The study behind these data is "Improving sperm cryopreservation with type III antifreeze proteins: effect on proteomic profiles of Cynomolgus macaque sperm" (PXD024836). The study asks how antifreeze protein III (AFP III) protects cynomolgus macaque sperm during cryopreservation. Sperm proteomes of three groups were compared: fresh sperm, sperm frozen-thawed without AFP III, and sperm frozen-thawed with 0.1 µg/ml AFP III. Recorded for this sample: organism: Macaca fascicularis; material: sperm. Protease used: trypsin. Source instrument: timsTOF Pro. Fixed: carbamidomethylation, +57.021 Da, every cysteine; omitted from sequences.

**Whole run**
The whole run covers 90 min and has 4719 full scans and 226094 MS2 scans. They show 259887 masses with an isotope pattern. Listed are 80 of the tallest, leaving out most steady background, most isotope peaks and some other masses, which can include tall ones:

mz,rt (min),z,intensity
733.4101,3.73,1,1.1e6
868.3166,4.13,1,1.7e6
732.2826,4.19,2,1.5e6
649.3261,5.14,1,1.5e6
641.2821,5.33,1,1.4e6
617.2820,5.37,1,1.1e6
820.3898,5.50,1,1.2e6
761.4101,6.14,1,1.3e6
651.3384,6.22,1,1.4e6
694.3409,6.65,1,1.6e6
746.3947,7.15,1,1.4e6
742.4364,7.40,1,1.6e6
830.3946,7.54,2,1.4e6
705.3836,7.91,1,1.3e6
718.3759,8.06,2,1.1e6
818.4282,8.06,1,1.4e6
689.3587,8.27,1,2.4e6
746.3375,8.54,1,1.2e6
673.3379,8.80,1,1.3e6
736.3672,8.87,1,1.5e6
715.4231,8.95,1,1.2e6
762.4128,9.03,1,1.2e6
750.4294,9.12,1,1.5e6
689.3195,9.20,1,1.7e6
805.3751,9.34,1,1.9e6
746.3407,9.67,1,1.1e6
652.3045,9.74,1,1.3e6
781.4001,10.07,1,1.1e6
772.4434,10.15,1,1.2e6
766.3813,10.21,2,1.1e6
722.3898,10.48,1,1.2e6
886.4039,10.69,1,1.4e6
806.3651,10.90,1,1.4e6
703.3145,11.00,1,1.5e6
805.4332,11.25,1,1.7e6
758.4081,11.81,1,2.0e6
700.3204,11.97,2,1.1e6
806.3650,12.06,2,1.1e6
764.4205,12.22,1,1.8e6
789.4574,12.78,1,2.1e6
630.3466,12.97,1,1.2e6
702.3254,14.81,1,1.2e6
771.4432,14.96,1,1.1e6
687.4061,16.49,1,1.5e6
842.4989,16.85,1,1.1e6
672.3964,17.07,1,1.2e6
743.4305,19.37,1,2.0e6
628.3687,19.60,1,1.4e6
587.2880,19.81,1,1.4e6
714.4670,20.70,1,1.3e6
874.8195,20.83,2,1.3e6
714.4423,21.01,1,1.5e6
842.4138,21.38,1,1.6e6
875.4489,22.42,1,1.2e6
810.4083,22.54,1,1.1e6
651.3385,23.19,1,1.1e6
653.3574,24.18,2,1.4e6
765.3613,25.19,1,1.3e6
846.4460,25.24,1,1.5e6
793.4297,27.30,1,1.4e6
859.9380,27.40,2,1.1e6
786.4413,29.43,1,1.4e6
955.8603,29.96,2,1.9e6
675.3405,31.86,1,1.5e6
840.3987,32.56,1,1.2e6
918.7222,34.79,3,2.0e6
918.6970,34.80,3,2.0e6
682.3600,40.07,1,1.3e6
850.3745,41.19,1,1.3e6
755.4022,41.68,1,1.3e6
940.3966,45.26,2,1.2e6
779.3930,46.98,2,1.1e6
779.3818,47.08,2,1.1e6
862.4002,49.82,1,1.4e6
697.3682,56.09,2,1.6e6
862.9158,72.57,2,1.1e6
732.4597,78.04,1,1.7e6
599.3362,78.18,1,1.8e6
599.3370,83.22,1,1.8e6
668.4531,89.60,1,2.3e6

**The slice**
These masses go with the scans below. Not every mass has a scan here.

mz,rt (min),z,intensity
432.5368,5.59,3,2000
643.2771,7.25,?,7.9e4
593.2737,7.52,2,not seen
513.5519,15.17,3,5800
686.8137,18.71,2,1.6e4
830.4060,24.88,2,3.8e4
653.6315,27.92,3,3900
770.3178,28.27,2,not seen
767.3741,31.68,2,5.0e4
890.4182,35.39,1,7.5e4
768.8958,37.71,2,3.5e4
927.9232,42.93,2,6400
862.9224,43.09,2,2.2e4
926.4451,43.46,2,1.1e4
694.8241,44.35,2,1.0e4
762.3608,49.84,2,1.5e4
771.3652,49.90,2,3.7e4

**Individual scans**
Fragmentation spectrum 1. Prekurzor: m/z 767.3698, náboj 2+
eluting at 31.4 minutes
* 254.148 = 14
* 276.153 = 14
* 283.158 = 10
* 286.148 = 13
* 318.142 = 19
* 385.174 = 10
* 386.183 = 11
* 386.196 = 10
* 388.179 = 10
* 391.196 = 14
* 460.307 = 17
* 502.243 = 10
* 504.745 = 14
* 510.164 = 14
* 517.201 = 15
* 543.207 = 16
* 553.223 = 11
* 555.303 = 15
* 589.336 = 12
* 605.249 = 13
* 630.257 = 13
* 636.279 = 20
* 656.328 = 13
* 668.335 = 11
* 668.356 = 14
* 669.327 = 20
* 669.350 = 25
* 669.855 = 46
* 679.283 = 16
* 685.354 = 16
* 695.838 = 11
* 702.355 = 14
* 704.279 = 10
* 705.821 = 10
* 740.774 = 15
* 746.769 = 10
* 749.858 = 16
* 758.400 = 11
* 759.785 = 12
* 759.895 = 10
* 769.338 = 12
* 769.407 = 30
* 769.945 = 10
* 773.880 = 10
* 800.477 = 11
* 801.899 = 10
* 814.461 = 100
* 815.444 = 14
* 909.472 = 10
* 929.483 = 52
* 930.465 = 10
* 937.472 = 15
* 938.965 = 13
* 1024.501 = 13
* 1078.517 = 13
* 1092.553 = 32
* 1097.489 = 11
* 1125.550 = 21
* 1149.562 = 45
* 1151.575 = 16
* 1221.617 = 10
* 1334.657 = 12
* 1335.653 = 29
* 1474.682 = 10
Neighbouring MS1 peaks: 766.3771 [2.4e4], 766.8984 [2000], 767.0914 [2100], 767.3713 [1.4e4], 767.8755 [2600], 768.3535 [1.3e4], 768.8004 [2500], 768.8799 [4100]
Suggested sequence: AQNAGYDPQETLVK - 90%
Peak assignments: a3 = 286.148, b4 = 385.174, y4 = 460.307, PQETLV internal = 668.356, y7 = 814.461, y8 = 929.483, y9 = 1092.553, y10 = 1149.562, y12 = 1334.657

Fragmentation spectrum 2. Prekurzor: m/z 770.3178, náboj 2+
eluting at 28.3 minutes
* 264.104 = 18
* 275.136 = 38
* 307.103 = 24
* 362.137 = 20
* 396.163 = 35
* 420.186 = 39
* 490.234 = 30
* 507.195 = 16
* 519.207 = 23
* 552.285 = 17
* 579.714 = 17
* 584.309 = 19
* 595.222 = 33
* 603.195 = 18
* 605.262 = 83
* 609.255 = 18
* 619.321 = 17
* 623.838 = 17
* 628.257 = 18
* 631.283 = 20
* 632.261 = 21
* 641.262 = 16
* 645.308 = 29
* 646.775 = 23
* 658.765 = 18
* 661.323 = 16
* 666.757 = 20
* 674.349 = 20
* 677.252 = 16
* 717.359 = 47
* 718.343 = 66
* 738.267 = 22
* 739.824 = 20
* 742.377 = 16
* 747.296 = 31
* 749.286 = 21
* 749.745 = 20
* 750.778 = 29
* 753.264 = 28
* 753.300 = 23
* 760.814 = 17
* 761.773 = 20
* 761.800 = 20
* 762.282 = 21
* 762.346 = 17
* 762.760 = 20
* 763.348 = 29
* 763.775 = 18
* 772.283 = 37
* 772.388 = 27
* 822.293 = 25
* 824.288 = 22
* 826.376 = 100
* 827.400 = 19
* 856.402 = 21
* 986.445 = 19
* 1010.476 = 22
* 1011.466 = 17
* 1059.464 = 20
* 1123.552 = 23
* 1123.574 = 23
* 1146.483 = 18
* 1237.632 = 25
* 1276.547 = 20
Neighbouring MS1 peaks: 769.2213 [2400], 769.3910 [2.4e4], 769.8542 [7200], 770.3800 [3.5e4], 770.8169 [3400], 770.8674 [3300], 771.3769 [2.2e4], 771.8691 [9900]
Suggested sequence: not identified

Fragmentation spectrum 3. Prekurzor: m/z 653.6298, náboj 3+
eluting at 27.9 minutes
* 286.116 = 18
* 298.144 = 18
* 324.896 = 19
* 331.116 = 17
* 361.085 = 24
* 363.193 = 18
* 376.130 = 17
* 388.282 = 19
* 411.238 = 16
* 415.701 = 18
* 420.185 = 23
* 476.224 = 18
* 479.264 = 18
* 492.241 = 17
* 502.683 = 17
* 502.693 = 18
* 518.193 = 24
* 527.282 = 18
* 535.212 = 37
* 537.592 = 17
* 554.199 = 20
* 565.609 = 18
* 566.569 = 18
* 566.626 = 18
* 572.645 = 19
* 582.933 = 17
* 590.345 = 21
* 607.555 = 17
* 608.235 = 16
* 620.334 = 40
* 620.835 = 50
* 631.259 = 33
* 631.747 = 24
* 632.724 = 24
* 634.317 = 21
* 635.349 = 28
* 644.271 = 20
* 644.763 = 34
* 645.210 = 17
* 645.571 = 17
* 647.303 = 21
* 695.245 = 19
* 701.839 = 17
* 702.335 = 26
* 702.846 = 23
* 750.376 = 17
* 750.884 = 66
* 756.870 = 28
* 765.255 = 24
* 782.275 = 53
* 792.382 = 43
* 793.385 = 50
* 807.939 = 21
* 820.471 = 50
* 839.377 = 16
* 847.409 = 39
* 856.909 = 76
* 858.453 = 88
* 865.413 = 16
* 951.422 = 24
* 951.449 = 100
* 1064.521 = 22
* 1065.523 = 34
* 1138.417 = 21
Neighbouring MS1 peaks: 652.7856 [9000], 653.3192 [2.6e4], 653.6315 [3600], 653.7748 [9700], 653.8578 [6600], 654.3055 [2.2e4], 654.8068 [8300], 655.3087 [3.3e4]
Suggested sequence: SCQYQDLLSNCDSLKK - 85% / another sequence or form - 15%
Peak assignments: b3 = 376.130, y3 = 388.282, QYQ internal = 420.185, y8 2+ = 476.224, QYQD internal = 535.212, y5 = 590.345, y12-H2O 2+ = 701.839, y12-NH3 2+ = 702.335, y6 = 750.376, b6-NH3 = 765.255, b6 = 782.275, y13 2+ = 792.382, y7-NH3 = 847.409, y8 = 951.449, y9 = 1064.521

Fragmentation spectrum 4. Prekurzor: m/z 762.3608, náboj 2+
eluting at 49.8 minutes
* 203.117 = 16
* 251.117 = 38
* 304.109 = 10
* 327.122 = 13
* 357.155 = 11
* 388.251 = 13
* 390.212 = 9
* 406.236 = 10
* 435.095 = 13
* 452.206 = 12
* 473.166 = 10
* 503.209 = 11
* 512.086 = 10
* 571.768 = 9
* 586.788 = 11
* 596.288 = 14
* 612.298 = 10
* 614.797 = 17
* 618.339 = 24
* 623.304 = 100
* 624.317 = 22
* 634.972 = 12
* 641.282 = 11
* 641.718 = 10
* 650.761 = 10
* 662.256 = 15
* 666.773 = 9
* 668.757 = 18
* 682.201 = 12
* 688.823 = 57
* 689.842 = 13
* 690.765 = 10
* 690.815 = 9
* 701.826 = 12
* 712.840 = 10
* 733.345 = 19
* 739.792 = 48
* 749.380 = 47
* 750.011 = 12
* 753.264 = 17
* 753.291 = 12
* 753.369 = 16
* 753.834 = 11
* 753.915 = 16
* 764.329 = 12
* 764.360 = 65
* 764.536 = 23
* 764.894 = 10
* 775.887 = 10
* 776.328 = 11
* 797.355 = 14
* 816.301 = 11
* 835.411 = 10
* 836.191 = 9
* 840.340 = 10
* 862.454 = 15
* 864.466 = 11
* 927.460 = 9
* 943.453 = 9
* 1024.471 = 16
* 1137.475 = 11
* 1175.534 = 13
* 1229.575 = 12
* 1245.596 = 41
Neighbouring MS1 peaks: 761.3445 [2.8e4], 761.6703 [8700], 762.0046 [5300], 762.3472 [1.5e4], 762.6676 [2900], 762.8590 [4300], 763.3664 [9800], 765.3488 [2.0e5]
Suggested sequence: FMATND(-18.01)LMTELQK - 45% / FMAT(-18.01)NDLMTELQK - 45% / another sequence or form - 10%
Peak assignments (first sequence): a2 = 251.117, y3 = 388.251, y11-NH3 2+ = 614.797, y5 = 618.339, y11 2+ = 623.304, b6 = 662.256, y12 2+ = 688.823, y6 = 749.380, prec-NH3 2+ = 753.834, y7 = 862.454, y11 = 1245.596

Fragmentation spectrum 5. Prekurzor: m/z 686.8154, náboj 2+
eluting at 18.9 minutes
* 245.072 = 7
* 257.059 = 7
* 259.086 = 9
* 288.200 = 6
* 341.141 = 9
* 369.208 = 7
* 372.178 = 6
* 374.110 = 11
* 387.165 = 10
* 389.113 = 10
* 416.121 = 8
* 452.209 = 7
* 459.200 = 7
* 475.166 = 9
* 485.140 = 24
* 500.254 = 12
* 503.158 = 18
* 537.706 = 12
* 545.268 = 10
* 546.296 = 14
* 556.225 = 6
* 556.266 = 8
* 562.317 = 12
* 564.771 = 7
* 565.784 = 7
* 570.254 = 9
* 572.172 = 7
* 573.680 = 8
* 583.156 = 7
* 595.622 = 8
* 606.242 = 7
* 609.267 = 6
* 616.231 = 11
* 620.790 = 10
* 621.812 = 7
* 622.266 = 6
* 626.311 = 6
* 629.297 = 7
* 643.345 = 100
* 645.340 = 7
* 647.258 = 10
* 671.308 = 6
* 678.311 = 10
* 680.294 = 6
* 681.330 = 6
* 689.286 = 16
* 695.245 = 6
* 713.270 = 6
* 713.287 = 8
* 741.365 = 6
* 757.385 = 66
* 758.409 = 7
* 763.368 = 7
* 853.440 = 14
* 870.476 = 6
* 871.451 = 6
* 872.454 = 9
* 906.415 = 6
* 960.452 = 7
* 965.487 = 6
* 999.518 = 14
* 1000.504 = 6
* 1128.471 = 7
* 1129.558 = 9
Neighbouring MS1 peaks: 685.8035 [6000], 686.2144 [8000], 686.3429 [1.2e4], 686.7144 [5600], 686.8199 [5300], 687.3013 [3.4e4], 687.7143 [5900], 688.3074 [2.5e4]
Suggested sequence: DEEELNPENKR - 99%
Peak assignments: b2 = 245.072, NPE internal = 341.141, b3 = 374.110, b4-H2O = 485.140, y8 2+ = 500.254, b4 = 503.158, y4 = 546.296, y9-NH3 2+ = 556.266, y9 2+ = 564.771, b5 = 616.231, y10-NH3 2+ = 620.790, y5-NH3 = 626.311, y10 2+ = 629.297, y5 = 643.345, prec-NH3 2+ = 678.311, b6-NH3 = 713.270, y6 = 757.385, y7-NH3 = 853.440, y7 = 870.476, y8 = 999.518

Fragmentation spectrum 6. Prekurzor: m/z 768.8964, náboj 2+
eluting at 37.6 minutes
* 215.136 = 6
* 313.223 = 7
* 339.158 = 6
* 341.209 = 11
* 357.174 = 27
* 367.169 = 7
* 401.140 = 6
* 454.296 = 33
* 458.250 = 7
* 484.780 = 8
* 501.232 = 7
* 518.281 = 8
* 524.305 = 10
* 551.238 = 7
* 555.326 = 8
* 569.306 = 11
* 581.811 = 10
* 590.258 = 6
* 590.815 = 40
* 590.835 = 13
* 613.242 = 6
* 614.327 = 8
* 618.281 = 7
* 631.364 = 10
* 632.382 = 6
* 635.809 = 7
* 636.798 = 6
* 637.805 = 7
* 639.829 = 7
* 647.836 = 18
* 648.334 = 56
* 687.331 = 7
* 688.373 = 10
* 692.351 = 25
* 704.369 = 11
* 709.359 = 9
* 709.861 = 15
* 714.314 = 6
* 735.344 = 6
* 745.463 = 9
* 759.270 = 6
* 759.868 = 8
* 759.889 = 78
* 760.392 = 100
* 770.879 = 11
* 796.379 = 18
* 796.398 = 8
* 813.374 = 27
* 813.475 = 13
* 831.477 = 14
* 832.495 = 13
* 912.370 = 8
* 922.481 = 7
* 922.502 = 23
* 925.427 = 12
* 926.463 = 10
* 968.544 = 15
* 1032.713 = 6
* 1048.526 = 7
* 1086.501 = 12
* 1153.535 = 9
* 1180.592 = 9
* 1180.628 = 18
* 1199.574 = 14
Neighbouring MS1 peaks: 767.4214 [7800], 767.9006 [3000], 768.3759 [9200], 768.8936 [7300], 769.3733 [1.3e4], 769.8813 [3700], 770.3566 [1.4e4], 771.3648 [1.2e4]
Suggested sequence: EINPDHSIIETLR - 80% / another sequence or form - 20%
Peak assignments: a2 = 215.136, b3 = 357.174, y8 2+ = 484.780, b5-H2O = 551.238, y10-H2O 2+ = 581.811, y10 2+ = 590.815, y11 2+ = 647.836, prec-H2O 2+ = 759.889, prec-NH3 2+ = 760.392, y7-H2O = 813.475, y8 = 968.544, y10 = 1180.628

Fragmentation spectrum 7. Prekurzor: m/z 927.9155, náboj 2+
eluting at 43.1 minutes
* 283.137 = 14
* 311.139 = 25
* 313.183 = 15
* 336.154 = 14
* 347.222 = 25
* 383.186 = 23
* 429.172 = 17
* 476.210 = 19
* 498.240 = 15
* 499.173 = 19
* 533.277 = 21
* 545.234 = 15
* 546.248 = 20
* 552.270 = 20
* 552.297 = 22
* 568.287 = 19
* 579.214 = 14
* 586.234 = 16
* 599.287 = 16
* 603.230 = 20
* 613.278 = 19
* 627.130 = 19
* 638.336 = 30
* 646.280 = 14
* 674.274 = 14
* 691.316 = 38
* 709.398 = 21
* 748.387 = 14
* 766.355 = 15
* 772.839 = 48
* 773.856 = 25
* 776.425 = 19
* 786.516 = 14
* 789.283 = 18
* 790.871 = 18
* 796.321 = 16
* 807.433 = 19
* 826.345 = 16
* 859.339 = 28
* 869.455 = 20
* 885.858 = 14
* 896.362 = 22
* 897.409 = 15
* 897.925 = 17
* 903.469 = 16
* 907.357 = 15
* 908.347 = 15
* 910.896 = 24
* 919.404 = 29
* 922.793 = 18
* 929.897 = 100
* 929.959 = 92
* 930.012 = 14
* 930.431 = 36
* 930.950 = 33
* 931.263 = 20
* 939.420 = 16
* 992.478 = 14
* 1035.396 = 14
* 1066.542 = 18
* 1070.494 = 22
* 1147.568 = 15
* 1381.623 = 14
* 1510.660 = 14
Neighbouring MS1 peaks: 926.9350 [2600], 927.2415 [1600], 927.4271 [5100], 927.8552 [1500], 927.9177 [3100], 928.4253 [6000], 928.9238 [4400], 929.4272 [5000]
Suggested sequence: FYYAEDYHQQYLSK - 99%
Peak assignments: a2 = 283.137, b2 = 311.139, y3 = 347.222, b4 = 545.234, y5 = 638.336, a5 = 646.280, b5 = 674.274, y11 2+ = 691.316, y6-H2O = 748.387, y12 2+ = 772.839, y7 = 903.469, prec-NH3 2+ = 919.404, y8 = 1066.542, y11 = 1381.623

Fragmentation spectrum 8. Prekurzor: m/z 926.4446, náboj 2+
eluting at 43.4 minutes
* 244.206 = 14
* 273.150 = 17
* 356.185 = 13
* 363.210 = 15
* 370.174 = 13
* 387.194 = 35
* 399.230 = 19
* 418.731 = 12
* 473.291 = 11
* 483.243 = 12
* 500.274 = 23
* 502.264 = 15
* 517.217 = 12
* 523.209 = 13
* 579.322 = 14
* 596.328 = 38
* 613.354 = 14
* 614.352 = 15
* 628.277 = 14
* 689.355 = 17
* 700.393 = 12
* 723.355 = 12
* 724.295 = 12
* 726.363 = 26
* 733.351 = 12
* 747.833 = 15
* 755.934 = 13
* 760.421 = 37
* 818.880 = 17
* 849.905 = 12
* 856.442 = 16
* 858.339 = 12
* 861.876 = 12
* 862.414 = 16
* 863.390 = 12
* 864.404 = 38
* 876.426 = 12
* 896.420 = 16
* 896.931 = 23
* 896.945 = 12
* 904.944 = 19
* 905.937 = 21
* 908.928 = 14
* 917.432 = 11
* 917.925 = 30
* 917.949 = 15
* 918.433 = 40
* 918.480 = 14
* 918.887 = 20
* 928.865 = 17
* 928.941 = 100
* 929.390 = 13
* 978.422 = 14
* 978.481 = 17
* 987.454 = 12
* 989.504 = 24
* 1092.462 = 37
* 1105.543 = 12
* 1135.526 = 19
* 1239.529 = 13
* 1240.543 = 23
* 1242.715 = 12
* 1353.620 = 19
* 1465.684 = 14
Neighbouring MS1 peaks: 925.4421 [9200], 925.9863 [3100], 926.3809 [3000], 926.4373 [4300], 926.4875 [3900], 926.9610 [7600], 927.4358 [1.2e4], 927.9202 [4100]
Suggested sequence: TK(+43.01)NLLFNDNTECLAR - 20% / (+43.01)-TKNLLFNDNTECLAR - 15% / another sequence or form - 65%
Peak assignments (first sequence): b2 = 273.150, b3-NH3 = 370.174, b3 = 387.194, K(+43.01)NL internal = 399.230, b4-NH3 = 483.243, b4 = 500.274, b5-NH3 = 596.328, b5 = 613.354, y12 2+ = 733.351, b6 = 760.421, b7-H2O = 856.442, y7 = 863.390, prec-H2O 2+ = 917.432, prec-NH3 2+ = 917.949, y8 = 978.422, b8 = 989.504, y9 = 1092.462, y10 = 1239.529, y12 = 1465.684

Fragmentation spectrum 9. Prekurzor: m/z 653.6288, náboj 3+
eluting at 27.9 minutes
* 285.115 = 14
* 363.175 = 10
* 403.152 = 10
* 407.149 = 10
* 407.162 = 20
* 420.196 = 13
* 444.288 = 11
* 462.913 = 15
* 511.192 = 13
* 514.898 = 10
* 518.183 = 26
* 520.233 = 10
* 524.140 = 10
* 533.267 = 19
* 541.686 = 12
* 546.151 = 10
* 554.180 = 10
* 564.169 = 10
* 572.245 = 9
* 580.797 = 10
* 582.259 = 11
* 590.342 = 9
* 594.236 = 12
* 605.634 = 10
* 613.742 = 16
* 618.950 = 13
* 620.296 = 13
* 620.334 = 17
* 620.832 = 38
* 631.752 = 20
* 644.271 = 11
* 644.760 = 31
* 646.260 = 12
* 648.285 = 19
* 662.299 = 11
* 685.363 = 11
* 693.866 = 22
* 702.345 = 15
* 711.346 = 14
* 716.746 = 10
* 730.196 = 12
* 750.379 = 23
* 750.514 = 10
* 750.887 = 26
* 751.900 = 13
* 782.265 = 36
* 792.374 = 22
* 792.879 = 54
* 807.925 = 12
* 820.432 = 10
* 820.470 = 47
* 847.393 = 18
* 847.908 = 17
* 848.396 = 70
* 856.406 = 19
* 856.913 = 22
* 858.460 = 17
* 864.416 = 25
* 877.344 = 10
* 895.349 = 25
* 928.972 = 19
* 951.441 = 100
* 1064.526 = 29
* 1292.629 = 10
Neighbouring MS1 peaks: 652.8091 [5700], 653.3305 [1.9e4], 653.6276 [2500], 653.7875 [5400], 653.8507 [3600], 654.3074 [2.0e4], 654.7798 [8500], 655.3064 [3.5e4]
The same precursor as scan 3 and at about the same time. Recurring here: scan 3's b6, y5, y8, y9 and y13 2+.
Suggested sequence: SCQYQDLLSNCDSLKK - 99%
Peak assignments: YQD internal = 407.149, YQDL internal = 520.233, y10-NH3 2+ = 580.797, y5 = 590.342, b6 = 782.265, y13 2+ = 792.374, y7-NH3 = 847.393, y14 2+ = 856.406, y14 2+ isotope = 856.913, y7 = 864.416, b7-H2O = 877.344, b7 = 895.349, y8 = 951.441, y9 = 1064.526, y11 = 1292.629

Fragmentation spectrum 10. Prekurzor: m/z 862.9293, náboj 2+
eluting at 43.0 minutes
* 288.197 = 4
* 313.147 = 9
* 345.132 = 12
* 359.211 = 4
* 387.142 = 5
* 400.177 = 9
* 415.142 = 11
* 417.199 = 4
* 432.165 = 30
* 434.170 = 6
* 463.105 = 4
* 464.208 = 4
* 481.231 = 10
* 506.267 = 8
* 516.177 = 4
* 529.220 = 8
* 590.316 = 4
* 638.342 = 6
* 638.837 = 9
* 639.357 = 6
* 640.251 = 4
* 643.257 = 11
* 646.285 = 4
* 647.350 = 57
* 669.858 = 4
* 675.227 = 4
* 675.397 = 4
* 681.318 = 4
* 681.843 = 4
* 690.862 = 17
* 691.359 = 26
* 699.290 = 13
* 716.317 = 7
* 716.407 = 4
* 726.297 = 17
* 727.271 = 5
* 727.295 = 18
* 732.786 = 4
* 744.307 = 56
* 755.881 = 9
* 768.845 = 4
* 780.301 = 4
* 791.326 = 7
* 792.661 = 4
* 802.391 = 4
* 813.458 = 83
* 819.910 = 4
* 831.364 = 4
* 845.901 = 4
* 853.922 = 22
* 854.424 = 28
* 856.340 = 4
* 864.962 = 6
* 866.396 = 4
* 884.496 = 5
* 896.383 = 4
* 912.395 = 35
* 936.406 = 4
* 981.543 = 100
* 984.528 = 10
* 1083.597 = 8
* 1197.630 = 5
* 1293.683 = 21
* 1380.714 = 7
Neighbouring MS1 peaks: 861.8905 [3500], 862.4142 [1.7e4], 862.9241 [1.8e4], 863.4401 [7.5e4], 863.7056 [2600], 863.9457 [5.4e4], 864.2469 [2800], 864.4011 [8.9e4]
Suggested sequence: SQESPNTPAPPLSMLR - 99%
Peak assignments: y2 = 288.197, PNT internal = 313.147, b3 = 345.132, SPNT internal = 400.177, b4-NH3 = 415.142, b4 = 432.165, y4 = 506.267, b5 = 529.220, y12-H2O 2+ = 638.342, y12-NH3 2+ = 638.837, b6 = 643.257, y12 2+ = 647.350, y13 2+ = 690.862, y13 2+ isotope = 691.359, a7 = 716.317, y6 = 716.407, b7-H2O = 726.297, b7-NH3 = 727.271, b7 = 744.307, y7 = 813.458, prec-H2O 2+ = 853.922, prec-NH3 2+ = 854.424, y8 = 884.496, b9 = 912.395, y9 = 981.543, y12 = 1293.683, y13 = 1380.714

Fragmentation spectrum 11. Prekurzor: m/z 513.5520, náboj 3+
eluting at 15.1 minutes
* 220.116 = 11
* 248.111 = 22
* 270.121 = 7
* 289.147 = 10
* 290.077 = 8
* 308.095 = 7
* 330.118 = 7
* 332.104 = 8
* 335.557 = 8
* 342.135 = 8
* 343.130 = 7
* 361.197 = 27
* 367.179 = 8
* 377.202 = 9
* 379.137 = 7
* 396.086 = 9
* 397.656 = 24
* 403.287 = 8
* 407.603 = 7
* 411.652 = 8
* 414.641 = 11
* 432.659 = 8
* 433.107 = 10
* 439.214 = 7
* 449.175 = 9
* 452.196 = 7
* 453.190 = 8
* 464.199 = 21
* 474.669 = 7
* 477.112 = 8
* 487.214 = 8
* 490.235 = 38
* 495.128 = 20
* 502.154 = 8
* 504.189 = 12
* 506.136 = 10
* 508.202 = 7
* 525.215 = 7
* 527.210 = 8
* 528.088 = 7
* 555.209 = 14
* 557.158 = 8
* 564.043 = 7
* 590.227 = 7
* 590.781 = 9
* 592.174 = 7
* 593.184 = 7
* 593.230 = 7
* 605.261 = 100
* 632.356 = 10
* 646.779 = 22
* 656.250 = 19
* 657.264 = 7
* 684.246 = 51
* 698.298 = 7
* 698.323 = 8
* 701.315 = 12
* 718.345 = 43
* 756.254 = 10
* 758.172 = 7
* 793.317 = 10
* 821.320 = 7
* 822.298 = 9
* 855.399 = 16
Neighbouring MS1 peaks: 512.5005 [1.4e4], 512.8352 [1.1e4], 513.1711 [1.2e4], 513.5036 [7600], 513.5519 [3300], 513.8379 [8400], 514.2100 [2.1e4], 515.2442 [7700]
Suggested sequence: QHFCE(-18.01)HIDEWR - 80% / another sequence or form - 20%
Peak assignments: b2-H2O = 248.111, y2 = 361.197, y3 = 490.235, b8 2+ = 525.215, b4-H2O = 555.209, y4 = 605.261, a5 = 656.250, b5 = 684.246, y5-NH3 = 701.315, y5 = 718.345, a6 = 793.317, b6 = 821.320, y6 = 855.399

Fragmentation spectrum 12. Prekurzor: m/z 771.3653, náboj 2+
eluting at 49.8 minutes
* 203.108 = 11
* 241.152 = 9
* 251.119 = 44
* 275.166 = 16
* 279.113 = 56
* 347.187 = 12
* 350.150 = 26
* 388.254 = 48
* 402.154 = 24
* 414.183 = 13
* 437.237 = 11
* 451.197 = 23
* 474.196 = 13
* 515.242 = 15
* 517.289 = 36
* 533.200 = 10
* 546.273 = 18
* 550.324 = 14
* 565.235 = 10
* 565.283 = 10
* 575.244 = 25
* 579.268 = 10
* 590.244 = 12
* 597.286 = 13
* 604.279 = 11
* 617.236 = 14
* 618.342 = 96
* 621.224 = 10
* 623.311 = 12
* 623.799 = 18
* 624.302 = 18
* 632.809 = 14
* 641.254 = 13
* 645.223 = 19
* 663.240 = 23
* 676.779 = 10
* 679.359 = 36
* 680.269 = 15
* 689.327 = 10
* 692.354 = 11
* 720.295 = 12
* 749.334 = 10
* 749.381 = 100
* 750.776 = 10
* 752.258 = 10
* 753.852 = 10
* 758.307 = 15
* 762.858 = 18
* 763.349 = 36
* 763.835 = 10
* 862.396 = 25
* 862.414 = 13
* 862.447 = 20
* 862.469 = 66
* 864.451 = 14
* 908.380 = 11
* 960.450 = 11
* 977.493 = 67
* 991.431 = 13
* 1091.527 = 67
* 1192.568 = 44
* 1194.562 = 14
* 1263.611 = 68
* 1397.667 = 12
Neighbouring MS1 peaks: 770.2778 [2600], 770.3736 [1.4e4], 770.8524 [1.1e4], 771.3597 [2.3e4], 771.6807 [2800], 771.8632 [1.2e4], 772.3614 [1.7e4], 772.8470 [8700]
Suggested sequence: FMATNDLMTELQK - 99%
Peak assignments: a2 = 251.119, y2 = 275.166, b2 = 279.113, b3 = 350.150, y3 = 388.254, b4 = 451.197, NDLM internal = 474.196, y4 = 517.289, y9 2+ = 546.273, b5 = 565.235, y5 = 618.342, y11-H2O 2+ = 623.311, y11-NH3 2+ = 623.799, y11-NH3 2+ isotope = 624.302, b6-NH3 = 663.240, b6 = 680.269, y12-NH3 2+ = 689.327, y6 = 749.381, prec-NH3 2+ = 762.858, y7 = 862.469, y8-NH3 = 960.450, y8 = 977.493, y9 = 1091.527, y10 = 1192.568, y11 = 1263.611

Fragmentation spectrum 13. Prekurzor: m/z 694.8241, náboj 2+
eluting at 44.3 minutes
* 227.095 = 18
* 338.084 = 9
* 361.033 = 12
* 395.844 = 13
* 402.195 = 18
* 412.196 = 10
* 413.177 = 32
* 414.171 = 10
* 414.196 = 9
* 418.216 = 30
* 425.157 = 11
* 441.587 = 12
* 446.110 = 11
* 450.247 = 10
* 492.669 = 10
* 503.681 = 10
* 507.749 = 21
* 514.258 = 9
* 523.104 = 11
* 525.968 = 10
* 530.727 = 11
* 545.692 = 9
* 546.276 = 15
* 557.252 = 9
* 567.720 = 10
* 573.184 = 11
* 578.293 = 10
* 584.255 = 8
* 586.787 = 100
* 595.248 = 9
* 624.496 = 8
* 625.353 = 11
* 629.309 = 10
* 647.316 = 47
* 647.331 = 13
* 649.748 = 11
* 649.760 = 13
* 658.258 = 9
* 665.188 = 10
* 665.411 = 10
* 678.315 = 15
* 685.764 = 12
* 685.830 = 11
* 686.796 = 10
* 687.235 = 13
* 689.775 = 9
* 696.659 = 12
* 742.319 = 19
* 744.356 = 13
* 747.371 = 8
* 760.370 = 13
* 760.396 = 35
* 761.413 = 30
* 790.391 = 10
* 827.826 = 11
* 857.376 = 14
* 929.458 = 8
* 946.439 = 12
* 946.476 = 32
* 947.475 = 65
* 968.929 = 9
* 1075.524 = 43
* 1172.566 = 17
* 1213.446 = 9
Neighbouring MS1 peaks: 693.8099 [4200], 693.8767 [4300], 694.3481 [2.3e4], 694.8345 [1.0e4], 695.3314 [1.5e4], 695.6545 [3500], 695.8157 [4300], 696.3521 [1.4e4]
Suggested sequence: ESPEWITQGWR - 99%
Peak assignments: PEW internal = 413.177, y3 = 418.216, b4-H2O = 425.157, y4 = 546.276, y9 2+ = 586.787, y5-H2O = 629.309, y5 = 647.331, prec-H2O 2+ = 685.830, b6 = 742.319, y6 = 760.396, y7-NH3 = 929.458, y7 = 946.476, y8 = 1075.524, y9 = 1172.566

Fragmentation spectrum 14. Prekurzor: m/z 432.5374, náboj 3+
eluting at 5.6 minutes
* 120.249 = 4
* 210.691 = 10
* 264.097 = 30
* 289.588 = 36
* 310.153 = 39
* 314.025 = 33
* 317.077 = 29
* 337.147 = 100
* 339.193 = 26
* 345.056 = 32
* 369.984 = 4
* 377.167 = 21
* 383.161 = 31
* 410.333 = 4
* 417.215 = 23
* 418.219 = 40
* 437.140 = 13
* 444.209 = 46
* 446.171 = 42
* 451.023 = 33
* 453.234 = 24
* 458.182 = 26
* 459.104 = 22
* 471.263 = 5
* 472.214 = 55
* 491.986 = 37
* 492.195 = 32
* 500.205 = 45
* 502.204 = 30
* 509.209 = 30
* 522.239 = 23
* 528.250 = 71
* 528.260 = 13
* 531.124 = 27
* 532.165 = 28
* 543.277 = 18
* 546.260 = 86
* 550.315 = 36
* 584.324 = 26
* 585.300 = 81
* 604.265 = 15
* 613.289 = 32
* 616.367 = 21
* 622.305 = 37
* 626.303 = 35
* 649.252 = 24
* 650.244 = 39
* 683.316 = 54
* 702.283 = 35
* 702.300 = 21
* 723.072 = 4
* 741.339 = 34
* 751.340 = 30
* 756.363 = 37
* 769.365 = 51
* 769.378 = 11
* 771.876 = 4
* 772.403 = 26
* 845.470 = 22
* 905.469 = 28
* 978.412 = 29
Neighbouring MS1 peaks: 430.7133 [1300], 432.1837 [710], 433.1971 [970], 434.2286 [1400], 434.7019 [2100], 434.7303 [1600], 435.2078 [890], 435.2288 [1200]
Suggested sequence: QPE(-18.01)YIHEQNR - 75% / another sequence or form - 25%
Peak assignments: b3 = 337.147, y3 = 417.215, a4 = 472.214, b4 = 500.205, y4-H2O = 528.250, y4 = 546.260, a5 = 585.300, b5 = 613.289, y5 = 683.316

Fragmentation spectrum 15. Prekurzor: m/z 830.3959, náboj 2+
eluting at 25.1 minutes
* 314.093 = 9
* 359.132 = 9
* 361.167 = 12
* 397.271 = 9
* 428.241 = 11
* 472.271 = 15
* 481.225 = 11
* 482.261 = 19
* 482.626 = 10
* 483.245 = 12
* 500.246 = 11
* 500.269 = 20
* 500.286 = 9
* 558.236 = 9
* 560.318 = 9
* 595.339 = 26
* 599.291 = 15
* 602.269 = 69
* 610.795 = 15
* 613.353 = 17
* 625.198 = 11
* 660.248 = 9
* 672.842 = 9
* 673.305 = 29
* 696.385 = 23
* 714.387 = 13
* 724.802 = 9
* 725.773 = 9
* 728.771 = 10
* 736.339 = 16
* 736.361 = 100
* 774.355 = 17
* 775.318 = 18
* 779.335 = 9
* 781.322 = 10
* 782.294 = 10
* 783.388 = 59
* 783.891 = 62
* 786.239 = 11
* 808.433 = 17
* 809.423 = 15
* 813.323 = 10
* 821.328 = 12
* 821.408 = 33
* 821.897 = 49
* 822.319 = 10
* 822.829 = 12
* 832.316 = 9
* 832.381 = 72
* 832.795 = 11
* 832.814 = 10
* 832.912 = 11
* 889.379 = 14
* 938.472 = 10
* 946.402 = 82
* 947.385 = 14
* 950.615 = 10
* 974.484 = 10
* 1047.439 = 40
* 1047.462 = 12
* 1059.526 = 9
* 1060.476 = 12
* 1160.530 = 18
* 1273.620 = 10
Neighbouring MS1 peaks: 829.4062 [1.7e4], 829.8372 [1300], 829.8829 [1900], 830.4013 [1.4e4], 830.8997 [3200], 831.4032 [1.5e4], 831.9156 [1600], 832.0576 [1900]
Suggested sequence: STPTLLTGDTAPEDNK - 99%
Peak assignments: a5 = 472.271, b5-H2O = 482.261, b5 = 500.269, b6-H2O = 595.339, y5 = 602.269, b6 = 613.353, y6 = 673.305, b7-H2O = 696.385, b7 = 714.387, y14 2+ = 736.361, y7 = 774.355, prec-H2O 2+ = 821.408, prec-NH3 2+ = 821.897, y8 = 889.379, y9 = 946.402, y10 = 1047.462, y11 = 1160.530, y12 = 1273.620

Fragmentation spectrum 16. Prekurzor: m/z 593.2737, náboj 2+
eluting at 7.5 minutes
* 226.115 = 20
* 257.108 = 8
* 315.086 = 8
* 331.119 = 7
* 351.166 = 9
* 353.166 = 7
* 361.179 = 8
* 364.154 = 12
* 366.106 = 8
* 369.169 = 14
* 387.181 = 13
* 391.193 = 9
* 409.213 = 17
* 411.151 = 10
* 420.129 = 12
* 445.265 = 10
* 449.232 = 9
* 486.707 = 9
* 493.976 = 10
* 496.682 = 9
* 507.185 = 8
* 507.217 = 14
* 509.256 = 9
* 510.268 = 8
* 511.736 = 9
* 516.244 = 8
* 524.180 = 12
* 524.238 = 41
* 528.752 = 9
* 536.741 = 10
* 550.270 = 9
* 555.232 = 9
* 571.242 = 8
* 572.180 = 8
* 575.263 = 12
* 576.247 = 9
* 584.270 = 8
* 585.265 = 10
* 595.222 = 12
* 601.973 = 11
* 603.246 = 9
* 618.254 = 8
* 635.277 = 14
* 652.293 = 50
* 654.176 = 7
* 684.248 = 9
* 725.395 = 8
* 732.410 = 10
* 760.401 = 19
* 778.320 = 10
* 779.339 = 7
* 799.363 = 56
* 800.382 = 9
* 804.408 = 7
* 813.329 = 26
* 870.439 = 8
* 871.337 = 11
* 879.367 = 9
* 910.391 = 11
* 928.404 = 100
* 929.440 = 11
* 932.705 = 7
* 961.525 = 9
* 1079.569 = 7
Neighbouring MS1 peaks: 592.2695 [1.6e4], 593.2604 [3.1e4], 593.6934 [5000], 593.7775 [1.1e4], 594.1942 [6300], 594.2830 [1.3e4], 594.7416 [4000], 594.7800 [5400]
Suggested sequence: EKEFQDYAR - 99%
Peak assignments: b3-H2O = 369.169, b3 = 387.181, y3 = 409.213, y4-NH3 = 507.217, b4-H2O = 516.244, y4 = 524.238, y8 2+ = 528.752, prec-H2O 2+ = 584.270, y5-NH3 = 635.277, y5 = 652.293, y6 = 799.363, y7-H2O = 910.391, y7 = 928.404

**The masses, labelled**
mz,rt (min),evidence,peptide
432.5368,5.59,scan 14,QPE(-18.01)YIHEQNR (uncertain)
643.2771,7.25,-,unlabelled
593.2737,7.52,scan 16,EKEFQDYAR
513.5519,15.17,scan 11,QHFCE(-18.01)HIDEWR (uncertain)
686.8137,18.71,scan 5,DEEELNPENKR
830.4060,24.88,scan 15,STPTLLTGDTAPEDNK
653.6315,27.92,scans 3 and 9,SCQYQDLLSNCDSLKK
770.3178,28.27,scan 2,unlabelled
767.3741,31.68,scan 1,AQNAGYDPQETLVK
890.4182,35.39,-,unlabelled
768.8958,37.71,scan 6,EINPDHSIIETLR (uncertain)
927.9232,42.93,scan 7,FYYAEDYHQQYLSK
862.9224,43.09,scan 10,SQESPNTPAPPLSMLR
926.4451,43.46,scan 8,TK(+43.01)NLLFNDNTECLAR (only a guess)
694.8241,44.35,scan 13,ESPEWITQGWR
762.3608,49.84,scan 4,FMATND(-18.01)LMTELQK (site uncertain)
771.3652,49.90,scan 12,FMATNDLMTELQK